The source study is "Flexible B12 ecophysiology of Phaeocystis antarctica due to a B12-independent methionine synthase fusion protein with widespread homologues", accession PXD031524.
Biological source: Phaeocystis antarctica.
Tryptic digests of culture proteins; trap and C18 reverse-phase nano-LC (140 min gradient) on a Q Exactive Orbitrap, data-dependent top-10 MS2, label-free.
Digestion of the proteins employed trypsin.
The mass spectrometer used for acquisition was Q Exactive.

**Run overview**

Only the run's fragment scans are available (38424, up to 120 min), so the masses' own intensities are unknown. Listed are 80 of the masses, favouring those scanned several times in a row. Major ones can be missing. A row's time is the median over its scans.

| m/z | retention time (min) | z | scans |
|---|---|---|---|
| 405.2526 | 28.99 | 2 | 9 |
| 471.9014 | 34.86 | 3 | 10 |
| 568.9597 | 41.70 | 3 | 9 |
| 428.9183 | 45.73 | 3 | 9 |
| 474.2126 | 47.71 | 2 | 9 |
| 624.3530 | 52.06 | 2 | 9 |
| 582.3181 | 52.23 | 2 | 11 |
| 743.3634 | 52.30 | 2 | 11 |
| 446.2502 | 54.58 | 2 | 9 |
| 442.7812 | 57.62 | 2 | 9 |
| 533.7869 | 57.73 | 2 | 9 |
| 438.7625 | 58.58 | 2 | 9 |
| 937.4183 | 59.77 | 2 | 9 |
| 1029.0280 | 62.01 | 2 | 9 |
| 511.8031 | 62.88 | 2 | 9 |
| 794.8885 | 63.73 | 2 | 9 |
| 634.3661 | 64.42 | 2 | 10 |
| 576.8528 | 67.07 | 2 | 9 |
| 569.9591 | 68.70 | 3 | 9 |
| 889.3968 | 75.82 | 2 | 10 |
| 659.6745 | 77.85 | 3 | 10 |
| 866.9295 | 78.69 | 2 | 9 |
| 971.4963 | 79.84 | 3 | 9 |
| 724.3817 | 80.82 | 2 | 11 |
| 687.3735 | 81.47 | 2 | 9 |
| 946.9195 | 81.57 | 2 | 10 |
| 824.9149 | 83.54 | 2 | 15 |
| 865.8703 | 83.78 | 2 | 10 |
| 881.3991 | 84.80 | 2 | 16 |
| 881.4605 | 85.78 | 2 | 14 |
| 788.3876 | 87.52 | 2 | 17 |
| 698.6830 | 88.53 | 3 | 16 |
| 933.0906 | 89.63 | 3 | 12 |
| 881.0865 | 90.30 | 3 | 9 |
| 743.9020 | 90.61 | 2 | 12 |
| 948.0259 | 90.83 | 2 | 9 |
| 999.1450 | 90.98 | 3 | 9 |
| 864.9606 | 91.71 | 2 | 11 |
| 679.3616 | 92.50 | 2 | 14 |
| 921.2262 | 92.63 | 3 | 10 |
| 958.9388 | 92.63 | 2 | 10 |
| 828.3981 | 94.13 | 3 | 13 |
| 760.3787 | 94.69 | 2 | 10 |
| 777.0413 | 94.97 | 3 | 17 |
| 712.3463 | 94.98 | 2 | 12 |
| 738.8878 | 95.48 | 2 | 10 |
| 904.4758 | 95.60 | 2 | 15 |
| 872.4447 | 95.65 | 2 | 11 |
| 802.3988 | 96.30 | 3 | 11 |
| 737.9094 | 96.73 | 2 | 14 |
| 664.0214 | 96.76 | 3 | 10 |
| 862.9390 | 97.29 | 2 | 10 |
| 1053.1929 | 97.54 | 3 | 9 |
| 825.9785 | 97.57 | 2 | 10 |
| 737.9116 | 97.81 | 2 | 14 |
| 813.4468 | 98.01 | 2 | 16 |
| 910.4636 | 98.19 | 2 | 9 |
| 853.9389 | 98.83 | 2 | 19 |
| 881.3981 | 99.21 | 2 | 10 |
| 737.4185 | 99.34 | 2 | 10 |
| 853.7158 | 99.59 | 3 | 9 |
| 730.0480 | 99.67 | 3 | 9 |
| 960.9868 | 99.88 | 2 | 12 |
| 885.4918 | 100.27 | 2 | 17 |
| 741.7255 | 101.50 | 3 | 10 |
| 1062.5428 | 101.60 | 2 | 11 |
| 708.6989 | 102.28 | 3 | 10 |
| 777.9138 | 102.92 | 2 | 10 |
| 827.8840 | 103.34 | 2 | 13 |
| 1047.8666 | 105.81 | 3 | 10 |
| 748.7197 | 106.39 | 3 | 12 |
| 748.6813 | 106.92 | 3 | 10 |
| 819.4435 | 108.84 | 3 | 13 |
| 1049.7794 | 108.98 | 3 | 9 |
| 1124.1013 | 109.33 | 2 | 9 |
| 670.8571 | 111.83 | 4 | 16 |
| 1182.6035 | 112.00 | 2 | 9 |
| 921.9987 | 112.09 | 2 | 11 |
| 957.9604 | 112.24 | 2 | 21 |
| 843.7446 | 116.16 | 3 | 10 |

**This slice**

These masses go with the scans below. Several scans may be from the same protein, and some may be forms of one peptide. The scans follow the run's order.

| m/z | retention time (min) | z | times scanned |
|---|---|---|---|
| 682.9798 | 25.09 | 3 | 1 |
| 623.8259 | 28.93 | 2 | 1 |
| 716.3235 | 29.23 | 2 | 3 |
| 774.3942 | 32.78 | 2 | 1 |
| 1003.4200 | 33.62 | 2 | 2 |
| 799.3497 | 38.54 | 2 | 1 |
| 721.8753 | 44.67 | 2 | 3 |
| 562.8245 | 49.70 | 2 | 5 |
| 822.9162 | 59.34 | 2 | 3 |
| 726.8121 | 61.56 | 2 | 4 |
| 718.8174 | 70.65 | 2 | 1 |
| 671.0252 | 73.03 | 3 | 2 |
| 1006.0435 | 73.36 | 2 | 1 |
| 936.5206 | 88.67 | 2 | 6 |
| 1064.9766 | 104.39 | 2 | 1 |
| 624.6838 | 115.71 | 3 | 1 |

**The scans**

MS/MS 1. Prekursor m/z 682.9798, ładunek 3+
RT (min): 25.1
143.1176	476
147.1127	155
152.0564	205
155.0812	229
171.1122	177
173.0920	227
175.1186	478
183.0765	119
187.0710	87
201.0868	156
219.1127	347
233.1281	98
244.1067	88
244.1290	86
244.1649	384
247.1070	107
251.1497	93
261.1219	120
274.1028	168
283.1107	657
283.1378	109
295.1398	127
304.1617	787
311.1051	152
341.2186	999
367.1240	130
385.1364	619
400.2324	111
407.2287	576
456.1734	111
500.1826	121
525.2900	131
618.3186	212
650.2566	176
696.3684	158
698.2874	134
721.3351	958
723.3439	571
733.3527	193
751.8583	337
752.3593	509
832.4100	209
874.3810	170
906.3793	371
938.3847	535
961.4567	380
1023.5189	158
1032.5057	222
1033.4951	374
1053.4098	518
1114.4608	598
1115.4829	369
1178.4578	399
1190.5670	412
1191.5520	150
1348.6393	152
Match: EASDAAGPSAGTAEVDAKDER 99%
From: Uncharacterized protein (PANT1444_LOCUS11982, A0A7S0HRB3)
Peak annotations: 173.0920 a(2) | 175.1186 y(1) | 183.0765 b(2)-H2O | 201.0868 b(2) | 274.1028 internal ASD | 304.1617 y(2) | 385.1364 b(4)-H2O | 456.1734 b(5)-H2O | 618.3186 y(5) | 723.3439 y(14)++ | 733.3527 y(6) | 751.8583 y(15)++ | 752.3593 y(15)++ 13C | 832.4100 y(7) | 961.4567 y(8) | 1032.5057 y(9) | 1190.5670 y(11) | 1348.6393 y(13)
Probably mixed in: M[+15.9949]YDGC[+57.0215]PGC[+57.0215]PYK, charge 2, m/z 682.26; its peaks: 147.1127 y(1) | 311.1051 b(2) | 407.2287 y(3) | 721.3351 y(6) | 938.3847 y(8) | 1053.4098 y(9)

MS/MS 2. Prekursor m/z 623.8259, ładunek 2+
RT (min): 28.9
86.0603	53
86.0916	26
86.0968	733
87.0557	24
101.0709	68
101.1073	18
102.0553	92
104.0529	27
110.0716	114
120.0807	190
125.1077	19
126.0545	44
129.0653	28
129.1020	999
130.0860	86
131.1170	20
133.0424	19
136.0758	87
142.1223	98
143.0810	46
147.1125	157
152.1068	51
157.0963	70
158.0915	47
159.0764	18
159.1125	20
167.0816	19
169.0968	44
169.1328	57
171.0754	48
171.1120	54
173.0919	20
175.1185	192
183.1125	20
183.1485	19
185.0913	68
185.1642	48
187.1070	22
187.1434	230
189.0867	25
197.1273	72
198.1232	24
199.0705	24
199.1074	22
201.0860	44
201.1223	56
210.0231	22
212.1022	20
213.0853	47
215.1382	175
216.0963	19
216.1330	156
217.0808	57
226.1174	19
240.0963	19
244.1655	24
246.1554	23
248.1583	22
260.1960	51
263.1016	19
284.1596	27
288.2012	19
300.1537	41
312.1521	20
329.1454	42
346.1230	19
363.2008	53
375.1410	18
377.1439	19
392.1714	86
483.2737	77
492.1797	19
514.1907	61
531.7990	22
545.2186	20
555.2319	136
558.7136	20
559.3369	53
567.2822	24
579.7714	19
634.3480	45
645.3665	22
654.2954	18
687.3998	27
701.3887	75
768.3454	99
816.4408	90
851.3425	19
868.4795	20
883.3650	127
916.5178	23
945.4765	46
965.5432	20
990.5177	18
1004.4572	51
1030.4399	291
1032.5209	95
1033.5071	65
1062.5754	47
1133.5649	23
Match: LTSEEQAEVIK 90%
From: Glucosylceramidase (PANT1444_LOCUS3493, A0A7S0E3W1)
Peak annotations: 86.0968 imm. L/I | 101.0709 imm. Q | 101.1073 imm. K | 102.0553 imm. E | 129.1020 y(1)-H2O | 130.0860 y(1)-NH3 | 147.1125 y(1) | 187.1434 a(2) | 197.1273 b(2)-H2O | 215.1382 b(2) | 260.1960 y(2) | 284.1596 b(3)-H2O | 300.1537 internal AEV | 329.1454 internal EQA | 346.1230 internal SEE | 559.3369 y(5) | 567.2822 y(10)++ | 687.3998 y(6) | 816.4408 y(7) | 945.4765 y(8) | 1032.5209 y(9) | 1133.5649 y(10)

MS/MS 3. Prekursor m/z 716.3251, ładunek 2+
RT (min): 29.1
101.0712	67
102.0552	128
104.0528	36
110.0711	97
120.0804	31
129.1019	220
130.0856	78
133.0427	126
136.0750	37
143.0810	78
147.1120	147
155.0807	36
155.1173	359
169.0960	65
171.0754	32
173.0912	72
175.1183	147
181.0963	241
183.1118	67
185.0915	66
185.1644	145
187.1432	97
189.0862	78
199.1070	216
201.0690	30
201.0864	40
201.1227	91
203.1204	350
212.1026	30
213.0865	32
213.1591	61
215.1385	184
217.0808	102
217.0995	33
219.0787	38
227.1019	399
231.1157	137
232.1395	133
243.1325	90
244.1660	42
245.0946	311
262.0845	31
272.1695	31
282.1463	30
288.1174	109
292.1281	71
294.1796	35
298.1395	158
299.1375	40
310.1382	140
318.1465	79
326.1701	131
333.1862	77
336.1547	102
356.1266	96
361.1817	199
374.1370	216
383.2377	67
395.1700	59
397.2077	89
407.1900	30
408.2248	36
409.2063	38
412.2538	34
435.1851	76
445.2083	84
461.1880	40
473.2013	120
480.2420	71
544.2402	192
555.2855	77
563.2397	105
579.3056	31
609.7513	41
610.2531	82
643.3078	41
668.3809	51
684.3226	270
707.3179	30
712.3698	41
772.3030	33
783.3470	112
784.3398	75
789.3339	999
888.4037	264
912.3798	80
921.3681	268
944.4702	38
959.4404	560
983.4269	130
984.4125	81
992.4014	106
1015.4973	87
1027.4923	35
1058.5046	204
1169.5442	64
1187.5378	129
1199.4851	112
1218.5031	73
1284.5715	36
Match: M[+15.9949]PEVAVPESDEGR 99%
From: Chorismate synthase (PANT1444_LOCUS21661, A0A7S0NGB0)
Peak annotations: 102.0552 imm. E | 104.0528 imm. M | 175.1183 y(1) | 181.0963 b(2)-CH4SO | 217.0995 a(2) | 232.1395 y(2) | 245.0946 b(2) | 310.1382 b(3)-CH4SO | 326.1701 internal PEV | 356.1266 b(3)-H2O | 361.1817 y(3) | 374.1370 b(3) | 395.1700 y(7)++ | 397.2077 internal PEVA | 409.2063 b(4)-CH4SO | 445.2083 a(4) | 473.2013 b(4) | 480.2420 b(5)-CH4SO | 544.2402 b(5) | 563.2397 y(5) | 643.3078 b(6) | 684.3226 prec-CH4SO++ | 707.3179 prec-H2O++ | 772.3030 y(7)-NH3 | 789.3339 y(7) | 888.4037 y(8) | 959.4404 y(9) | 1058.5046 y(10) | 1169.5442 y(11)-H2O | 1187.5378 y(11)
Probably mixed in: VMSEAEGC[+57.0215]SANFK, charge 2, m/z 715.31; its peaks: 147.1120 y(1) | 231.1157 b(2) | 294.1796 y(2) | 318.1465 b(3) | 408.2248 y(3) | 783.3470 y(7) | 912.3798 y(8) | 983.4269 y(9)

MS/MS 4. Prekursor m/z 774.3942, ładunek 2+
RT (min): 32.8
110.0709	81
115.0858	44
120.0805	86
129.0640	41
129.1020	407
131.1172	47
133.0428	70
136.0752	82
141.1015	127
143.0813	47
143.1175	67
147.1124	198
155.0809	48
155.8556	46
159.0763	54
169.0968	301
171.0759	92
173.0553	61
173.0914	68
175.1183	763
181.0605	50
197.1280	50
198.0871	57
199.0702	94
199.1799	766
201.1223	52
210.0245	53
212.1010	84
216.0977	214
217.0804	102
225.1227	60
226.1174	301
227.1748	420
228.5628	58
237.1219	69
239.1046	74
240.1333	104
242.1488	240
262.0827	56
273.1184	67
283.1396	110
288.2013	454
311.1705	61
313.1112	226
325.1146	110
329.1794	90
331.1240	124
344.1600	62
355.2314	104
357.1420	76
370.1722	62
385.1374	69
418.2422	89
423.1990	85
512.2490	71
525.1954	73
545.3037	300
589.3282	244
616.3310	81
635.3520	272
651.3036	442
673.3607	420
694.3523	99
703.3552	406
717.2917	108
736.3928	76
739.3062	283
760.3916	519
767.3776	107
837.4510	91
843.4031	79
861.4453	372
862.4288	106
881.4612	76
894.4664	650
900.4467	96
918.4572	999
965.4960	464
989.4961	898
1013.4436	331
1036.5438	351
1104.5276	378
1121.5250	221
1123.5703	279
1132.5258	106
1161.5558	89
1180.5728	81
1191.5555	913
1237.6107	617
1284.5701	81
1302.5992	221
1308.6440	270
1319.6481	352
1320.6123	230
Match: AAPAGGSAAGTTPSYLR 99%
From: Uncharacterized protein (PANT1444_LOCUS6311, A0A7S0EAV2)
Peak annotations: 115.0858 a(2) | 136.0752 imm. Y | 143.0813 b(2) | 175.1183 y(1) | 198.0871 internal GSA-H2O | 216.0977 internal GSA | 226.1174 internal PAG | 240.1333 b(3) | 273.1184 internal AGGS | 283.1396 internal PAGG | 288.2013 y(2) | 311.1705 b(4) | 370.1722 internal PAGGS | 512.2490 b(7) | 635.3520 y(5) | 694.3523 y(15)-H2O++ | 703.3552 y(15)++ | 736.3928 y(6) | 837.4510 y(7) | 894.4664 y(8) | 965.4960 y(9) | 1036.5438 y(10) | 1123.5703 y(11) | 1180.5728 y(12) | 1237.6107 y(13) | 1308.6440 y(14)

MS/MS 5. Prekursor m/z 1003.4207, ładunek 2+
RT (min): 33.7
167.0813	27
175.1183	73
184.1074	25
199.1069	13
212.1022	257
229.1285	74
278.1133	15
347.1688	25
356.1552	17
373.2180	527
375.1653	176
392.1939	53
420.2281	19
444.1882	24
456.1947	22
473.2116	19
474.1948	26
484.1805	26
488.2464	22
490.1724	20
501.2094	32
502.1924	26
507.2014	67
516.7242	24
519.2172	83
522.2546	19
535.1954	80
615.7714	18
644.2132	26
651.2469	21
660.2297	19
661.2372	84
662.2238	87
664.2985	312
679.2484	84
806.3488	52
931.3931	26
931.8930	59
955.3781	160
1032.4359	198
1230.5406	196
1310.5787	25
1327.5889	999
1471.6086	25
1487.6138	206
Match: GSPNYC[+57.0215]PPTPESC[+57.0215]ADPTR 99%
From: Uncharacterized protein (PANT1444_LOCUS16414, A0A7S0HVT3)
Peak annotations: 175.1183 y(1) | 184.1074 internal PN-CO | 199.1069 internal PT | 212.1022 internal PN | 278.1133 internal NY | 356.1552 b(4) | 373.2180 y(3) | 375.1653 internal PNY | 488.2464 y(4) | 501.2094 b(5)-H2O | 502.1924 b(5)-NH3 | 516.7242 y(9)++ | 519.2172 b(5) | 522.2546 internal PPTPE | 535.1954 internal PNYC[+57.0215] | 615.7714 y(11)++ | 660.2297 internal PESC[+57.0215]AD | 661.2372 b(6)-H2O | 662.2238 b(6)-NH3 | 664.2985 y(12)++ | 679.2484 b(6) | 806.3488 y(7) | 931.3931 y(16)++ | 1032.4359 y(9) | 1230.5406 y(11) | 1327.5889 y(12) | 1487.6138 y(13)

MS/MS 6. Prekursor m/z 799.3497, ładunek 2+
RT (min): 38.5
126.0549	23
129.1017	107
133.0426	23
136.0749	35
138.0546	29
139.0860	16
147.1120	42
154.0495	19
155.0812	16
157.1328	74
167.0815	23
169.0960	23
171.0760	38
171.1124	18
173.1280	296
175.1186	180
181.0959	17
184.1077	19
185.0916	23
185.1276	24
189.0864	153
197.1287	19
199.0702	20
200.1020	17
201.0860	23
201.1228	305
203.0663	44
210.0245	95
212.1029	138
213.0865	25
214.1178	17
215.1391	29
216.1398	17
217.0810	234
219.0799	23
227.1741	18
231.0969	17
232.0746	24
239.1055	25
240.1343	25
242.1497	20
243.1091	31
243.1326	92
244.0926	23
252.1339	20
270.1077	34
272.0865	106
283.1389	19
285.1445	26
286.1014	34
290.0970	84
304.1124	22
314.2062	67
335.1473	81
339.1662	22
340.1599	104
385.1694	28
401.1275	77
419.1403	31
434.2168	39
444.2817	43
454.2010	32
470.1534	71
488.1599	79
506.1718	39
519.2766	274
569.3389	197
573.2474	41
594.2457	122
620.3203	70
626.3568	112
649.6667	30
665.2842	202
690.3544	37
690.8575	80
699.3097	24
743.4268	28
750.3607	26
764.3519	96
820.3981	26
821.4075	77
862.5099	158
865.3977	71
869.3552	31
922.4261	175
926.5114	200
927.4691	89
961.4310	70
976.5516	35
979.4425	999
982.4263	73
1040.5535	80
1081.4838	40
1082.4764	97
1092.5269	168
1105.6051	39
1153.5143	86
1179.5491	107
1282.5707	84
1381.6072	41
Match: SESDSIGGTVAC[+57.0215]VC[+57.0215]R 99%
From: Chorismate synthase (PANT1444_LOCUS21661, A0A7S0NGB0)
Peak annotations: 133.0426 imm. C(cam) | 175.1186 y(1) | 189.0864 a(2) | 199.0702 b(2)-H2O | 217.0810 b(2) | 272.0865 internal SDS-H2O | 286.1014 b(3)-H2O | 290.0970 internal SDS | 304.1124 b(3) | 335.1473 y(2) | 401.1275 b(4)-H2O | 419.1403 b(4) | 434.2168 y(3) | 488.1599 b(5)-H2O | 506.1718 b(5) | 594.2457 y(4) | 665.2842 y(5) | 764.3519 y(6) | 865.3977 y(7) | 922.4261 y(8) | 961.4310 y(9)-H2O | 979.4425 y(9) | 1092.5269 y(10) | 1179.5491 y(11) | 1381.6072 y(13)
Probably mixed in: SLLEATC[+57.0215]AETPSSTK, charge 2, m/z 797.88; its peaks: 147.1120 y(1) | 201.1228 b(2) | 314.2062 b(3) | 519.2766 y(5) | 620.3203 y(6) | 820.3981 y(8) | 1081.4838 y(10)

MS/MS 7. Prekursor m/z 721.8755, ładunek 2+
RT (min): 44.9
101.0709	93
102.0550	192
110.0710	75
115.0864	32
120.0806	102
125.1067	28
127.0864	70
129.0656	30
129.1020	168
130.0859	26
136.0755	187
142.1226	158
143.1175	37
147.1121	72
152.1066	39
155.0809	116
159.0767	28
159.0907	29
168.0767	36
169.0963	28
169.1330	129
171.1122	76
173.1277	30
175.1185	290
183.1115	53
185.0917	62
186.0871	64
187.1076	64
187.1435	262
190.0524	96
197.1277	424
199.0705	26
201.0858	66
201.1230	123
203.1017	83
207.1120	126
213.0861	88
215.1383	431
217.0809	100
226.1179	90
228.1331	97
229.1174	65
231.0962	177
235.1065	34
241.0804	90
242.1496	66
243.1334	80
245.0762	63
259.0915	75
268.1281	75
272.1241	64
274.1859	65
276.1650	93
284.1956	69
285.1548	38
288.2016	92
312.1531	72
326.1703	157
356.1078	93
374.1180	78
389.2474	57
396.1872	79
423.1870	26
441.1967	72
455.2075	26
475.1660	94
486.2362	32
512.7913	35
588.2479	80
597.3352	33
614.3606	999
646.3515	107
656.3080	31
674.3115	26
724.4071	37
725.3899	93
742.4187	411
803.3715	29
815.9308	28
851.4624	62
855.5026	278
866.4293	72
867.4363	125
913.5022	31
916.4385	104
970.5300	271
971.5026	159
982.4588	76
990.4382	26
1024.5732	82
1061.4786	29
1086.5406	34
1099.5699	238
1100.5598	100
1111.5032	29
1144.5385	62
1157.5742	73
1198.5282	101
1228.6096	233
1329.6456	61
Match: LTEEDIQPQLTR 99%
From: Chorismate synthase (PANT1444_LOCUS21661, A0A7S0NGB0)
Peak annotations: 101.0709 imm. Q | 102.0550 imm. E | 175.1185 y(1) | 187.1435 a(2) | 197.1277 b(2)-H2O | 201.1230 internal DI-CO | 203.1017 internal TE-CO | 213.0861 internal TE-H2O | 215.1383 b(2) | 217.0809 internal ED-CO | 226.1179 internal QP | 229.1174 internal DI | 231.0962 internal TE | 241.0804 internal EE-H2O | 242.1496 internal IQ | 245.0762 internal ED | 259.0915 internal EE | 276.1650 y(2) | 326.1703 b(3)-H2O | 356.1078 internal EED-H2O | 374.1180 internal EED | 389.2474 y(3) | 455.2075 b(4)-H2O | 475.1660 internal TEED | 588.2479 b(5) | 597.3352 y(5)-NH3 | 614.3606 y(5) | 724.4071 y(6)-H2O | 725.3899 y(6)-NH3 | 742.4187 y(6) | 855.5026 y(7) | 970.5300 y(8) | 1099.5699 y(9) | 1228.6096 y(10)

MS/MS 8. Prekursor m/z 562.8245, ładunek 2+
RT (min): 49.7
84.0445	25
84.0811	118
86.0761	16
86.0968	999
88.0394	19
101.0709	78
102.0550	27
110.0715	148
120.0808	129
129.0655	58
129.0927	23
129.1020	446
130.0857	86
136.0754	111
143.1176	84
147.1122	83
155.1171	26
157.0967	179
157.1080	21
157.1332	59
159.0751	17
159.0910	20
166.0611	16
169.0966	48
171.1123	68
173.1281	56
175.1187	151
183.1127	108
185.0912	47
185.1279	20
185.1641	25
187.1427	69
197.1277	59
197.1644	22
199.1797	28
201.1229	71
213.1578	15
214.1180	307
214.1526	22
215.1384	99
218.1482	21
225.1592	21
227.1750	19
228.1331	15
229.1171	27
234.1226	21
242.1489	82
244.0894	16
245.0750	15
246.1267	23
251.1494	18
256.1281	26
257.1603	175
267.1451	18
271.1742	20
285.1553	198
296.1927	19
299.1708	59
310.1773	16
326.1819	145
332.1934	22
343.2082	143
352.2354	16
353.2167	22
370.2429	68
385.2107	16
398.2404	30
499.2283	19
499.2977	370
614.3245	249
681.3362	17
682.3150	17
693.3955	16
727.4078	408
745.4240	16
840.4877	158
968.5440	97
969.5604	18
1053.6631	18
Match: GVGAIIDGVPAR 99%
From: Chorismate synthase (PANT1444_LOCUS21661, A0A7S0NGB0)
Peak annotations: 86.0968 imm. L/I | 88.0394 imm. D | 101.0709 internal GA-CO | 129.0655 internal GA | 129.1020 a(2) | 157.0967 b(2) | 157.1080 y(1)-H2O | 157.1332 internal AI-CO | 169.0966 internal PA | 175.1187 y(1) | 185.1279 internal AI | 197.1277 internal VP | 199.1797 internal II-CO | 201.1229 internal ID-CO | 214.1180 b(3) | 227.1750 internal II | 228.1331 internal VGA | 229.1171 internal ID | 242.1489 internal GAI | 257.1603 a(4) | 267.1451 b(4)-H2O | 285.1553 b(4) | 326.1819 y(3)-NH3 | 343.2082 y(3) | 370.2429 a(5) | 398.2404 b(5) | 499.2977 y(5) | 614.3245 y(6) | 727.4078 y(7) | 840.4877 y(8) | 968.5440 y(10)

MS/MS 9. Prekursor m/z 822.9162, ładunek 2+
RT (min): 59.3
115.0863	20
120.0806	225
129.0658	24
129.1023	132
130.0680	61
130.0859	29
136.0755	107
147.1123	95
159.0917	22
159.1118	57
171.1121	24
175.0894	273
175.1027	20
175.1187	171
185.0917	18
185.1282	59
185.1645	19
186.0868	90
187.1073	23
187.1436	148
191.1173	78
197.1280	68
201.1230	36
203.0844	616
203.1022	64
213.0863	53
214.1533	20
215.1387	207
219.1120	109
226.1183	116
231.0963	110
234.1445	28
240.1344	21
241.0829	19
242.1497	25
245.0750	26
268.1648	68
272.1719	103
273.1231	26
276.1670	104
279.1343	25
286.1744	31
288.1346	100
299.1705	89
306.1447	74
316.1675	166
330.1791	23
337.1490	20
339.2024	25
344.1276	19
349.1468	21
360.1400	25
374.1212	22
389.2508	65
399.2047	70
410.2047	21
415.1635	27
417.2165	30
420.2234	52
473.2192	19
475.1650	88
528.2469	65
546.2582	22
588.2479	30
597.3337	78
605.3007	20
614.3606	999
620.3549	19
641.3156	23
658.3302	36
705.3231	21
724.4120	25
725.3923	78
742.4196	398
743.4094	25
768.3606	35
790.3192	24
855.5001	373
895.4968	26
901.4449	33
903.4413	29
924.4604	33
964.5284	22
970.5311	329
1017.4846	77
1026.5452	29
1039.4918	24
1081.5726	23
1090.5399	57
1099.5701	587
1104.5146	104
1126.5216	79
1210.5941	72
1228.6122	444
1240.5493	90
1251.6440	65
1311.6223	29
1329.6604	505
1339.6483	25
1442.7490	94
Relative to scan 7, this peptide measures about 202.08 Da heavier. Shared peaks include that scan's y(2), y(3), y(5), y(6), y(7), y(8), y(9) and y(10). Shifted by that mass: that scan's b(2) to 417.2165 (b(4) here), b(5) to 790.3192 (b(7) here).
Match: MALTEEDIQPQLTR 99%
From: Chorismate synthase (PANT1444_LOCUS21661, A0A7S0NGB0)
Peak annotations: 175.0894 a(2) | 175.1187 y(1) | 185.1282 internal AL | 187.1436 internal LT-CO | 197.1280 internal LT-H2O | 203.0844 b(2) | 203.1022 internal TE-CO | 213.0863 internal TE-H2O | 214.1533 internal IQ-CO | 215.1387 internal LT | 226.1183 internal QP | 231.0963 internal TE | 242.1497 internal IQ | 245.0750 internal ED | 268.1648 internal ALT-H2O | 276.1670 y(2) | 286.1744 internal ALT | 316.1675 b(3) | 339.2024 internal IQP | 360.1400 internal TEE | 374.1212 internal EED | 389.2508 y(3) | 399.2047 b(4)-H2O | 417.2165 b(4) | 475.1650 internal TEED | 528.2469 b(5)-H2O | 546.2582 b(5) | 597.3337 y(5)-NH3 | 614.3606 y(5) | 724.4120 y(6)-H2O | 725.3923 y(6)-NH3 | 742.4196 y(6) | 790.3192 b(7) | 855.5001 y(7) | 970.5311 y(8) | 1081.5726 y(9)-H2O | 1099.5701 y(9) | 1210.5941 y(10)-H2O | 1228.6122 y(10) | 1329.6604 y(11) | 1442.7490 y(12)

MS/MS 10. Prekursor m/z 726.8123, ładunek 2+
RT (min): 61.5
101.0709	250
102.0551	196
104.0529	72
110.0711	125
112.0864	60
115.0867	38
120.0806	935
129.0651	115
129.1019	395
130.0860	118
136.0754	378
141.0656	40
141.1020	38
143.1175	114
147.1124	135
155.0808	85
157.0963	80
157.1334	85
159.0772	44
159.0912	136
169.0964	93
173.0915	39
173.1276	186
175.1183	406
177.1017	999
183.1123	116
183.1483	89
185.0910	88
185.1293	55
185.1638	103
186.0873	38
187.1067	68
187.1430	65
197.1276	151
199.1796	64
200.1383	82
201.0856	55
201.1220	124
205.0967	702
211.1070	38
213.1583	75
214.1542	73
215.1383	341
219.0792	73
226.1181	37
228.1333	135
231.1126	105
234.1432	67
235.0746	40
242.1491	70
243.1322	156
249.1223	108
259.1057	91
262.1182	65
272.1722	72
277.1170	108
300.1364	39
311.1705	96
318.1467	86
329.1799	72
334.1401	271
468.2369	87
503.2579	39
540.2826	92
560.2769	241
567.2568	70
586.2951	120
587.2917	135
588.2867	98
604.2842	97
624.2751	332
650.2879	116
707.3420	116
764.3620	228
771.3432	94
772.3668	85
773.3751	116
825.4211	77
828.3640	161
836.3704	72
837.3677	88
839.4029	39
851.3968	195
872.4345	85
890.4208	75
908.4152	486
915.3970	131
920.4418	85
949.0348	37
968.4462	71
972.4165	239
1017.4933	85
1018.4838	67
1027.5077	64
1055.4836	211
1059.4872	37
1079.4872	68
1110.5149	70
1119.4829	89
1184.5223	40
Match: GFEFGSGFGGTSM[+15.9949]R 99%
From: Chorismate synthase (PANT1444_LOCUS21661, A0A7S0NGB0)
Peak annotations: 102.0551 imm. E | 104.0529 imm. M | 112.0864 imm. R-NH3 | 120.0806 imm. F | 175.1183 y(1) | 177.1017 a(2) | 205.0967 b(2) | 262.1182 internal GFG | 334.1401 b(3) | 503.2579 y(5)-CH4SO | 560.2769 y(6)-CH4SO | 567.2568 y(5) | 624.2751 y(6) | 707.3420 y(7)-CH4SO | 764.3620 y(8)-CH4SO | 771.3432 y(7) | 828.3640 y(8) | 851.3968 y(9)-CH4SO | 908.4152 y(10)-CH4SO | 915.3970 y(9) | 972.4165 y(10) | 1055.4836 y(11)-CH4SO | 1119.4829 y(11) | 1184.5223 y(12)-CH4SO

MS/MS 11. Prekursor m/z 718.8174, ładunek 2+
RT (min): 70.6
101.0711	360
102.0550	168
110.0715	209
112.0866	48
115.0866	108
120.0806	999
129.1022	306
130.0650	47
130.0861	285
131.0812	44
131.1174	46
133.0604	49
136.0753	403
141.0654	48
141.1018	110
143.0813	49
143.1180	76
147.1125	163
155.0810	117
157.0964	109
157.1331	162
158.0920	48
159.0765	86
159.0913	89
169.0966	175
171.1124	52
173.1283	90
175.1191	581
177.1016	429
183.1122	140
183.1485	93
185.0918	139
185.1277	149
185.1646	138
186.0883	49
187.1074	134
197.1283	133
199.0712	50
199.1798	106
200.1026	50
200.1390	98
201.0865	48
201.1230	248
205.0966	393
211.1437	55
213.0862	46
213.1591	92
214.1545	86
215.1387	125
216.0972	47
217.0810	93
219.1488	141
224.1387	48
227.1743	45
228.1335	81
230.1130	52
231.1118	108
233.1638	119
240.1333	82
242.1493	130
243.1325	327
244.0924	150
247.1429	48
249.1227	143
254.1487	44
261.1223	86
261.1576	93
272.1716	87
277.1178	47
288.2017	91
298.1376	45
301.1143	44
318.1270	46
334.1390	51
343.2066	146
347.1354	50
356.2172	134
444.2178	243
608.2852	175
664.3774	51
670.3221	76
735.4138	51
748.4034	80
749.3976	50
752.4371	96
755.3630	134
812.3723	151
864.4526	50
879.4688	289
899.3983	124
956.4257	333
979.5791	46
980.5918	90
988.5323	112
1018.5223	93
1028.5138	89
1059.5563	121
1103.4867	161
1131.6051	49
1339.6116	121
Compared with scan 10, this peptide measures about 15.99 Da lighter. Recurring here: that scan's b(2), b(3) and y(1). Moved by the same mass: that scan's y(6) to 608.2852, y(7) to 755.3630, y(8) to 812.3723, y(9) to 899.3983, y(10) to 956.4257.
Match: GFEFGSGFGGTSMR 99%
From: Chorismate synthase (PANT1444_LOCUS21661, A0A7S0NGB0)
Peak annotations: 102.0550 imm. E | 112.0866 imm. R-NH3 | 120.0806 imm. F | 158.0920 y(1)-NH3 | 175.1191 y(1) | 177.1016 a(2) | 205.0966 b(2) | 216.0972 internal GGT | 334.1390 b(3) | 608.2852 y(6) | 755.3630 y(7) | 812.3723 y(8) | 899.3983 y(9) | 956.4257 y(10) | 1103.4867 y(11)

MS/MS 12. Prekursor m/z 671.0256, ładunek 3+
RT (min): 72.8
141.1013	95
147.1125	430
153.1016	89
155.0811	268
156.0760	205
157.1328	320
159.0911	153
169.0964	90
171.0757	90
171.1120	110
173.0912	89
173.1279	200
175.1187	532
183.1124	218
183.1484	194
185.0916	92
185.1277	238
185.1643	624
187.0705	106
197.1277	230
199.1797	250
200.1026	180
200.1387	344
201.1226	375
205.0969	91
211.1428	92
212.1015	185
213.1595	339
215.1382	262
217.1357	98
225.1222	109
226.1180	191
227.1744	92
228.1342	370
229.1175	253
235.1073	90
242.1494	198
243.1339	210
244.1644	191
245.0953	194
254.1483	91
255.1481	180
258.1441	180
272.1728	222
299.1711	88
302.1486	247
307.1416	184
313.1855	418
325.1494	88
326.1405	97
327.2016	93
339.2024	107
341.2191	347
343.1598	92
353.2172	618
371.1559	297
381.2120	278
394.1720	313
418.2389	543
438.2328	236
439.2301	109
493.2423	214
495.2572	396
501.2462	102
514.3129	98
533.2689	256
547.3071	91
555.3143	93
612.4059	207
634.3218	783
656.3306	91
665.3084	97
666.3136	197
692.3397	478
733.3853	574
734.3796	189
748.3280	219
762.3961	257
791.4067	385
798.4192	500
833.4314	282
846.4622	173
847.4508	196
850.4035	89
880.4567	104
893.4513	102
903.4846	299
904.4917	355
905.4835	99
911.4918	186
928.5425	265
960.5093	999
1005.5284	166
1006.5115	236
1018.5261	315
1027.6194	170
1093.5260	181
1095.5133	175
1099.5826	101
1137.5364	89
Match: IVQVDPNNINLVAQVSC[+57.0215]K 99%
From: Carbamoyl-phosphate synthase small subunit N-terminal domain-containing protein (PANT1444_LOCUS1871, A0A7S0H7A4)
Peak annotations: 147.1125 y(1) | 185.1643 a(2) | 213.1595 b(2) | 302.1486 y(5)-H2O++ | 307.1416 y(2) | 341.2191 b(3) | 394.1720 y(3) | 493.2423 y(4) | 555.3143 b(5) | 692.3397 y(6) | 791.4067 y(7) | 880.4567 b(8) | 904.4917 y(8) | 1018.5261 y(9)

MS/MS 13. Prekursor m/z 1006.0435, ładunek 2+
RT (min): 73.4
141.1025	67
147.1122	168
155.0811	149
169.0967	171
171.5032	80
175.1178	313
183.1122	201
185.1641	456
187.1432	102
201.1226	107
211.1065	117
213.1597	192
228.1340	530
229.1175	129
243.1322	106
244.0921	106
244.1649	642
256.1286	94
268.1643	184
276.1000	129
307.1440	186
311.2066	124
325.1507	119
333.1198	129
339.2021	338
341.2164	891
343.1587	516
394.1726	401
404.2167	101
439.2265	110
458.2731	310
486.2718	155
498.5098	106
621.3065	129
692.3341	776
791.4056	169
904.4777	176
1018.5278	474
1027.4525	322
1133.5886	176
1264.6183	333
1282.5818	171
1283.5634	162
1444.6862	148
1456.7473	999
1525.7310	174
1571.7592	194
Same neutral mass as scan 12, at another charge. The peaks in common include scan 12's b(3), y(1), y(2), y(3), y(6), y(7), y(8) and y(9).
Match: IVQVDPNNINLVAQVSC[+57.0215]K 90%
From: Carbamoyl-phosphate synthase small subunit N-terminal domain-containing protein (PANT1444_LOCUS1871, A0A7S0H7A4)
Peak annotations: 147.1122 y(1) | 185.1641 a(2) | 213.1597 b(2) | 228.1340 internal VQ | 307.1440 y(2) | 341.2164 b(3) | 343.1587 internal QVD | 394.1726 y(3) | 439.2265 internal PNNI | 621.3065 y(5) | 692.3341 y(6) | 791.4056 y(7) | 904.4777 y(8) | 1018.5278 y(9) | 1456.7473 y(13) | 1571.7592 y(14)

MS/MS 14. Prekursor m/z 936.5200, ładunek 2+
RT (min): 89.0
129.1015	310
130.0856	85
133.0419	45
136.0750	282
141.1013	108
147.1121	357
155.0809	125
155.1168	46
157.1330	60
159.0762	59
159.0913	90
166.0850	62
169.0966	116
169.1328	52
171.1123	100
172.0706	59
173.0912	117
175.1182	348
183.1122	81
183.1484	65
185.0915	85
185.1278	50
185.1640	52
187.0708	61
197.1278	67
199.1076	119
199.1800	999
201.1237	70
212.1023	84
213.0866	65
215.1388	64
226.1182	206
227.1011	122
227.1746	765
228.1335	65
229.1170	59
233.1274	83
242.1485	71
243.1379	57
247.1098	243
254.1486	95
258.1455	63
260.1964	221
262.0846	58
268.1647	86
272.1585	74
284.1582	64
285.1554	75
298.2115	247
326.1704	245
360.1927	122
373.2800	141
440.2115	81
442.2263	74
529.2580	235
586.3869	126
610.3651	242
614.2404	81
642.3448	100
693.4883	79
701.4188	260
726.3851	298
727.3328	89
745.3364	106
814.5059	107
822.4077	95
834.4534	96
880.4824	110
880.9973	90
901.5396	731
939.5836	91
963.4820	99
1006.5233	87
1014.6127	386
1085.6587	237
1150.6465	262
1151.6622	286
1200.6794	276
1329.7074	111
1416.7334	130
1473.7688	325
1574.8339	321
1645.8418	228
Match: LIATGSEDALSIDNVILK 99%
From: Small ribosomal subunit protein uS3c (rps3, G9FI69)
Peak annotations: 129.1015 y(1)-H2O | 130.0856 y(1)-NH3 | 147.1121 y(1) | 155.0809 internal AT-H2O | 157.1330 internal IA-CO | 159.0762 internal TG | 173.0912 internal AT | 183.1122 internal LS-H2O | 185.1278 internal IA | 187.0708 internal DA | 199.1800 a(2) | 201.1237 internal LS | 227.1746 b(2) | 229.1170 internal ID | 254.1486 internal ALS-H2O | 260.1964 y(2) | 272.1585 internal ALS | 298.2115 b(3) | 373.2800 y(3) | 442.2263 internal IDNV | 586.3869 y(5) | 701.4188 y(6) | 814.5059 y(7) | 901.5396 y(8) | 1014.6127 y(9) | 1085.6587 y(10) | 1200.6794 y(11) | 1329.7074 y(12) | 1416.7334 y(13) | 1473.7688 y(14) | 1574.8339 y(15) | 1645.8418 y(16)

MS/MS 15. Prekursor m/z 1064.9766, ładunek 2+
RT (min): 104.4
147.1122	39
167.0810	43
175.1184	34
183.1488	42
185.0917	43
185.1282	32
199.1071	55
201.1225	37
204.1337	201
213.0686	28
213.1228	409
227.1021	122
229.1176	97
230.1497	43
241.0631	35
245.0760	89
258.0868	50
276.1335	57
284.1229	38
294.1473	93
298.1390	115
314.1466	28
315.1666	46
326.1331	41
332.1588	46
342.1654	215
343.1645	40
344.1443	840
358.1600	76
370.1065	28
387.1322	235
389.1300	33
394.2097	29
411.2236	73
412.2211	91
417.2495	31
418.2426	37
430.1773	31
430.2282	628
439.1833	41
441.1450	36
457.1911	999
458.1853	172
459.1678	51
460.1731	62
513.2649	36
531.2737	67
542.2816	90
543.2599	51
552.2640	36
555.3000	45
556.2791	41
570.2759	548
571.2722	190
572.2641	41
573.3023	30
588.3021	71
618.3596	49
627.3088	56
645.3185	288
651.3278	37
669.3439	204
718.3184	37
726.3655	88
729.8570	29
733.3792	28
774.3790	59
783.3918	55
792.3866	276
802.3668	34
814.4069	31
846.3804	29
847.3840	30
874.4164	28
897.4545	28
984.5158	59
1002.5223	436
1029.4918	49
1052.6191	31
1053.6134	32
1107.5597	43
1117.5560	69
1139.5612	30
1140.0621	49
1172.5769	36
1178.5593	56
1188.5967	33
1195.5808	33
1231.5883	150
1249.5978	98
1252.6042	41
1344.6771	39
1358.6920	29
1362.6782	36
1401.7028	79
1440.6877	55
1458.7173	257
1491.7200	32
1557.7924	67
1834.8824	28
Match: EQYGC[+57.0215]EIAC[+57.0215]WVDSIGSVR 90%
From: Chorismate synthase (PANT1444_LOCUS21661, A0A7S0NGB0)
Peak annotations: 175.1184 y(1) | 418.2426 y(4) | 618.3596 y(6) | 733.3792 y(7) | 846.3804 y(15)-NH3++ | 1178.5593 y(10) | 1231.5883 y(11)-H2O | 1249.5978 y(11) | 1344.6771 y(12)-H2O | 1362.6782 y(12) | 1491.7200 y(13)

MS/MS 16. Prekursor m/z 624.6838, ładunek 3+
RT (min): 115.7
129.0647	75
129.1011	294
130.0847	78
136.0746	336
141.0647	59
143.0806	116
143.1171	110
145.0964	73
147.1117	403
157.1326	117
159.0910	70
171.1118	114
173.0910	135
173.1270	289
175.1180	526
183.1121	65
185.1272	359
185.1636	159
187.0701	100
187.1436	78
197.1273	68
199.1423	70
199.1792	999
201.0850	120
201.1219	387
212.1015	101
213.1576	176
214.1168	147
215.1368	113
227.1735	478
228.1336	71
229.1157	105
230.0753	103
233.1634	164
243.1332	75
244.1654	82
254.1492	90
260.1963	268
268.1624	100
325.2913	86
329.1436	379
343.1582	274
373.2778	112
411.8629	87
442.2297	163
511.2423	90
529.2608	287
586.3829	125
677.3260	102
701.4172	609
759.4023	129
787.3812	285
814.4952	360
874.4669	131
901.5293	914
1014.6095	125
Same neutral mass as scan 14, in a different charge state, but 27 min later. Shared peaks include that scan's y(1), y(2), y(3), y(5), y(6), y(7), y(8) and y(9).
Match: LIATGSEDALSIDNVILK 99%
From: Small ribosomal subunit protein uS3c (rps3, G9FI69)
Peak annotations: 129.1011 y(1)-H2O | 130.0847 y(1)-NH3 | 145.0964 internal AT-CO | 147.1117 y(1) | 157.1326 internal IA-CO | 173.0910 internal AT | 173.1270 internal LS-CO | 183.1121 internal LS-H2O | 185.1272 internal IA | 185.1636 internal VI-CO | 187.0701 internal DA | 187.1436 y(3)++ | 199.1792 a(2) | 201.1219 internal LS | 213.1576 internal VI | 214.1168 internal NV | 227.1735 b(2) | 229.1157 internal ID | 230.0753 internal DN | 260.1963 y(2) | 329.1436 internal DNV | 343.1582 internal IDN | 373.2778 y(3) | 442.2297 internal IDNV | 586.3829 y(5) | 701.4172 y(6) | 787.3812 b(8) | 814.4952 y(7) | 901.5293 y(8) | 1014.6095 y(9)

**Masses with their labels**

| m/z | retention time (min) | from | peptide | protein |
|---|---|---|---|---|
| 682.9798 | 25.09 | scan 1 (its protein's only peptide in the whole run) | EASDAAGPSAGTAEVDAKDER | Uncharacterized protein (A0A7S0HRB3) (rests on one peptide) |
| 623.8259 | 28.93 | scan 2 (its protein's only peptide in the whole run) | LTSEEQAEVIK | Glucosylceramidase (A0A7S0E3W1) (rests on one peptide) |
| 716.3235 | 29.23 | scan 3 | M[+15.9949]PEVAVPESDEGR | Chorismate synthase (A0A7S0NGB0) |
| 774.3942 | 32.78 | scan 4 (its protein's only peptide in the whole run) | AAPAGGSAAGTTPSYLR | Uncharacterized protein (A0A7S0EAV2) (rests on one peptide) |
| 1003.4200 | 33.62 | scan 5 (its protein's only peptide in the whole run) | GSPNYC[+57.0215]PPTPESC[+57.0215]ADPTR | Uncharacterized protein (A0A7S0HVT3) (rests on one peptide) |
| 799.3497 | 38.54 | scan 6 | SESDSIGGTVAC[+57.0215]VC[+57.0215]R | Chorismate synthase (A0A7S0NGB0) |
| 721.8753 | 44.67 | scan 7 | LTEEDIQPQLTR | Chorismate synthase (A0A7S0NGB0) |
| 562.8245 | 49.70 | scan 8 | GVGAIIDGVPAR | Chorismate synthase (A0A7S0NGB0) |
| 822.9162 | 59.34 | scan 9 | MALTEEDIQPQLTR | Chorismate synthase (A0A7S0NGB0) |
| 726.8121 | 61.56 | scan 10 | GFEFGSGFGGTSM[+15.9949]R | Chorismate synthase (A0A7S0NGB0) |
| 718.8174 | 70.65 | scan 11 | GFEFGSGFGGTSMR | Chorismate synthase (A0A7S0NGB0) |
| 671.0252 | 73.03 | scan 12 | IVQVDPNNINLVAQVSC[+57.0215]K | Carbamoyl-phosphate synthase small subunit N-terminal domain-containing protein (A0A7S0H7A4) |
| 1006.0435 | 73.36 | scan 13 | IVQVDPNNINLVAQVSC[+57.0215]K | Carbamoyl-phosphate synthase small subunit N-terminal domain-containing protein (A0A7S0H7A4) |
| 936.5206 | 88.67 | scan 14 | LIATGSEDALSIDNVILK | rps3 |
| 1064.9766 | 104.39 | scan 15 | EQYGC[+57.0215]EIAC[+57.0215]WVDSIGSVR | Chorismate synthase (A0A7S0NGB0) |
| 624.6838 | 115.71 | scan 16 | LIATGSEDALSIDNVILK | rps3 |

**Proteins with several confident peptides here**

- Scans 3, 6, 7, 8, 9, 10, 11 and 15: 7 peptides of Chorismate synthase (PANT1444_LOCUS21661, A0A7S0NGB0). These scans cover residues 20-45, 145-175, 295-309 and 339-352 of its 495 residues.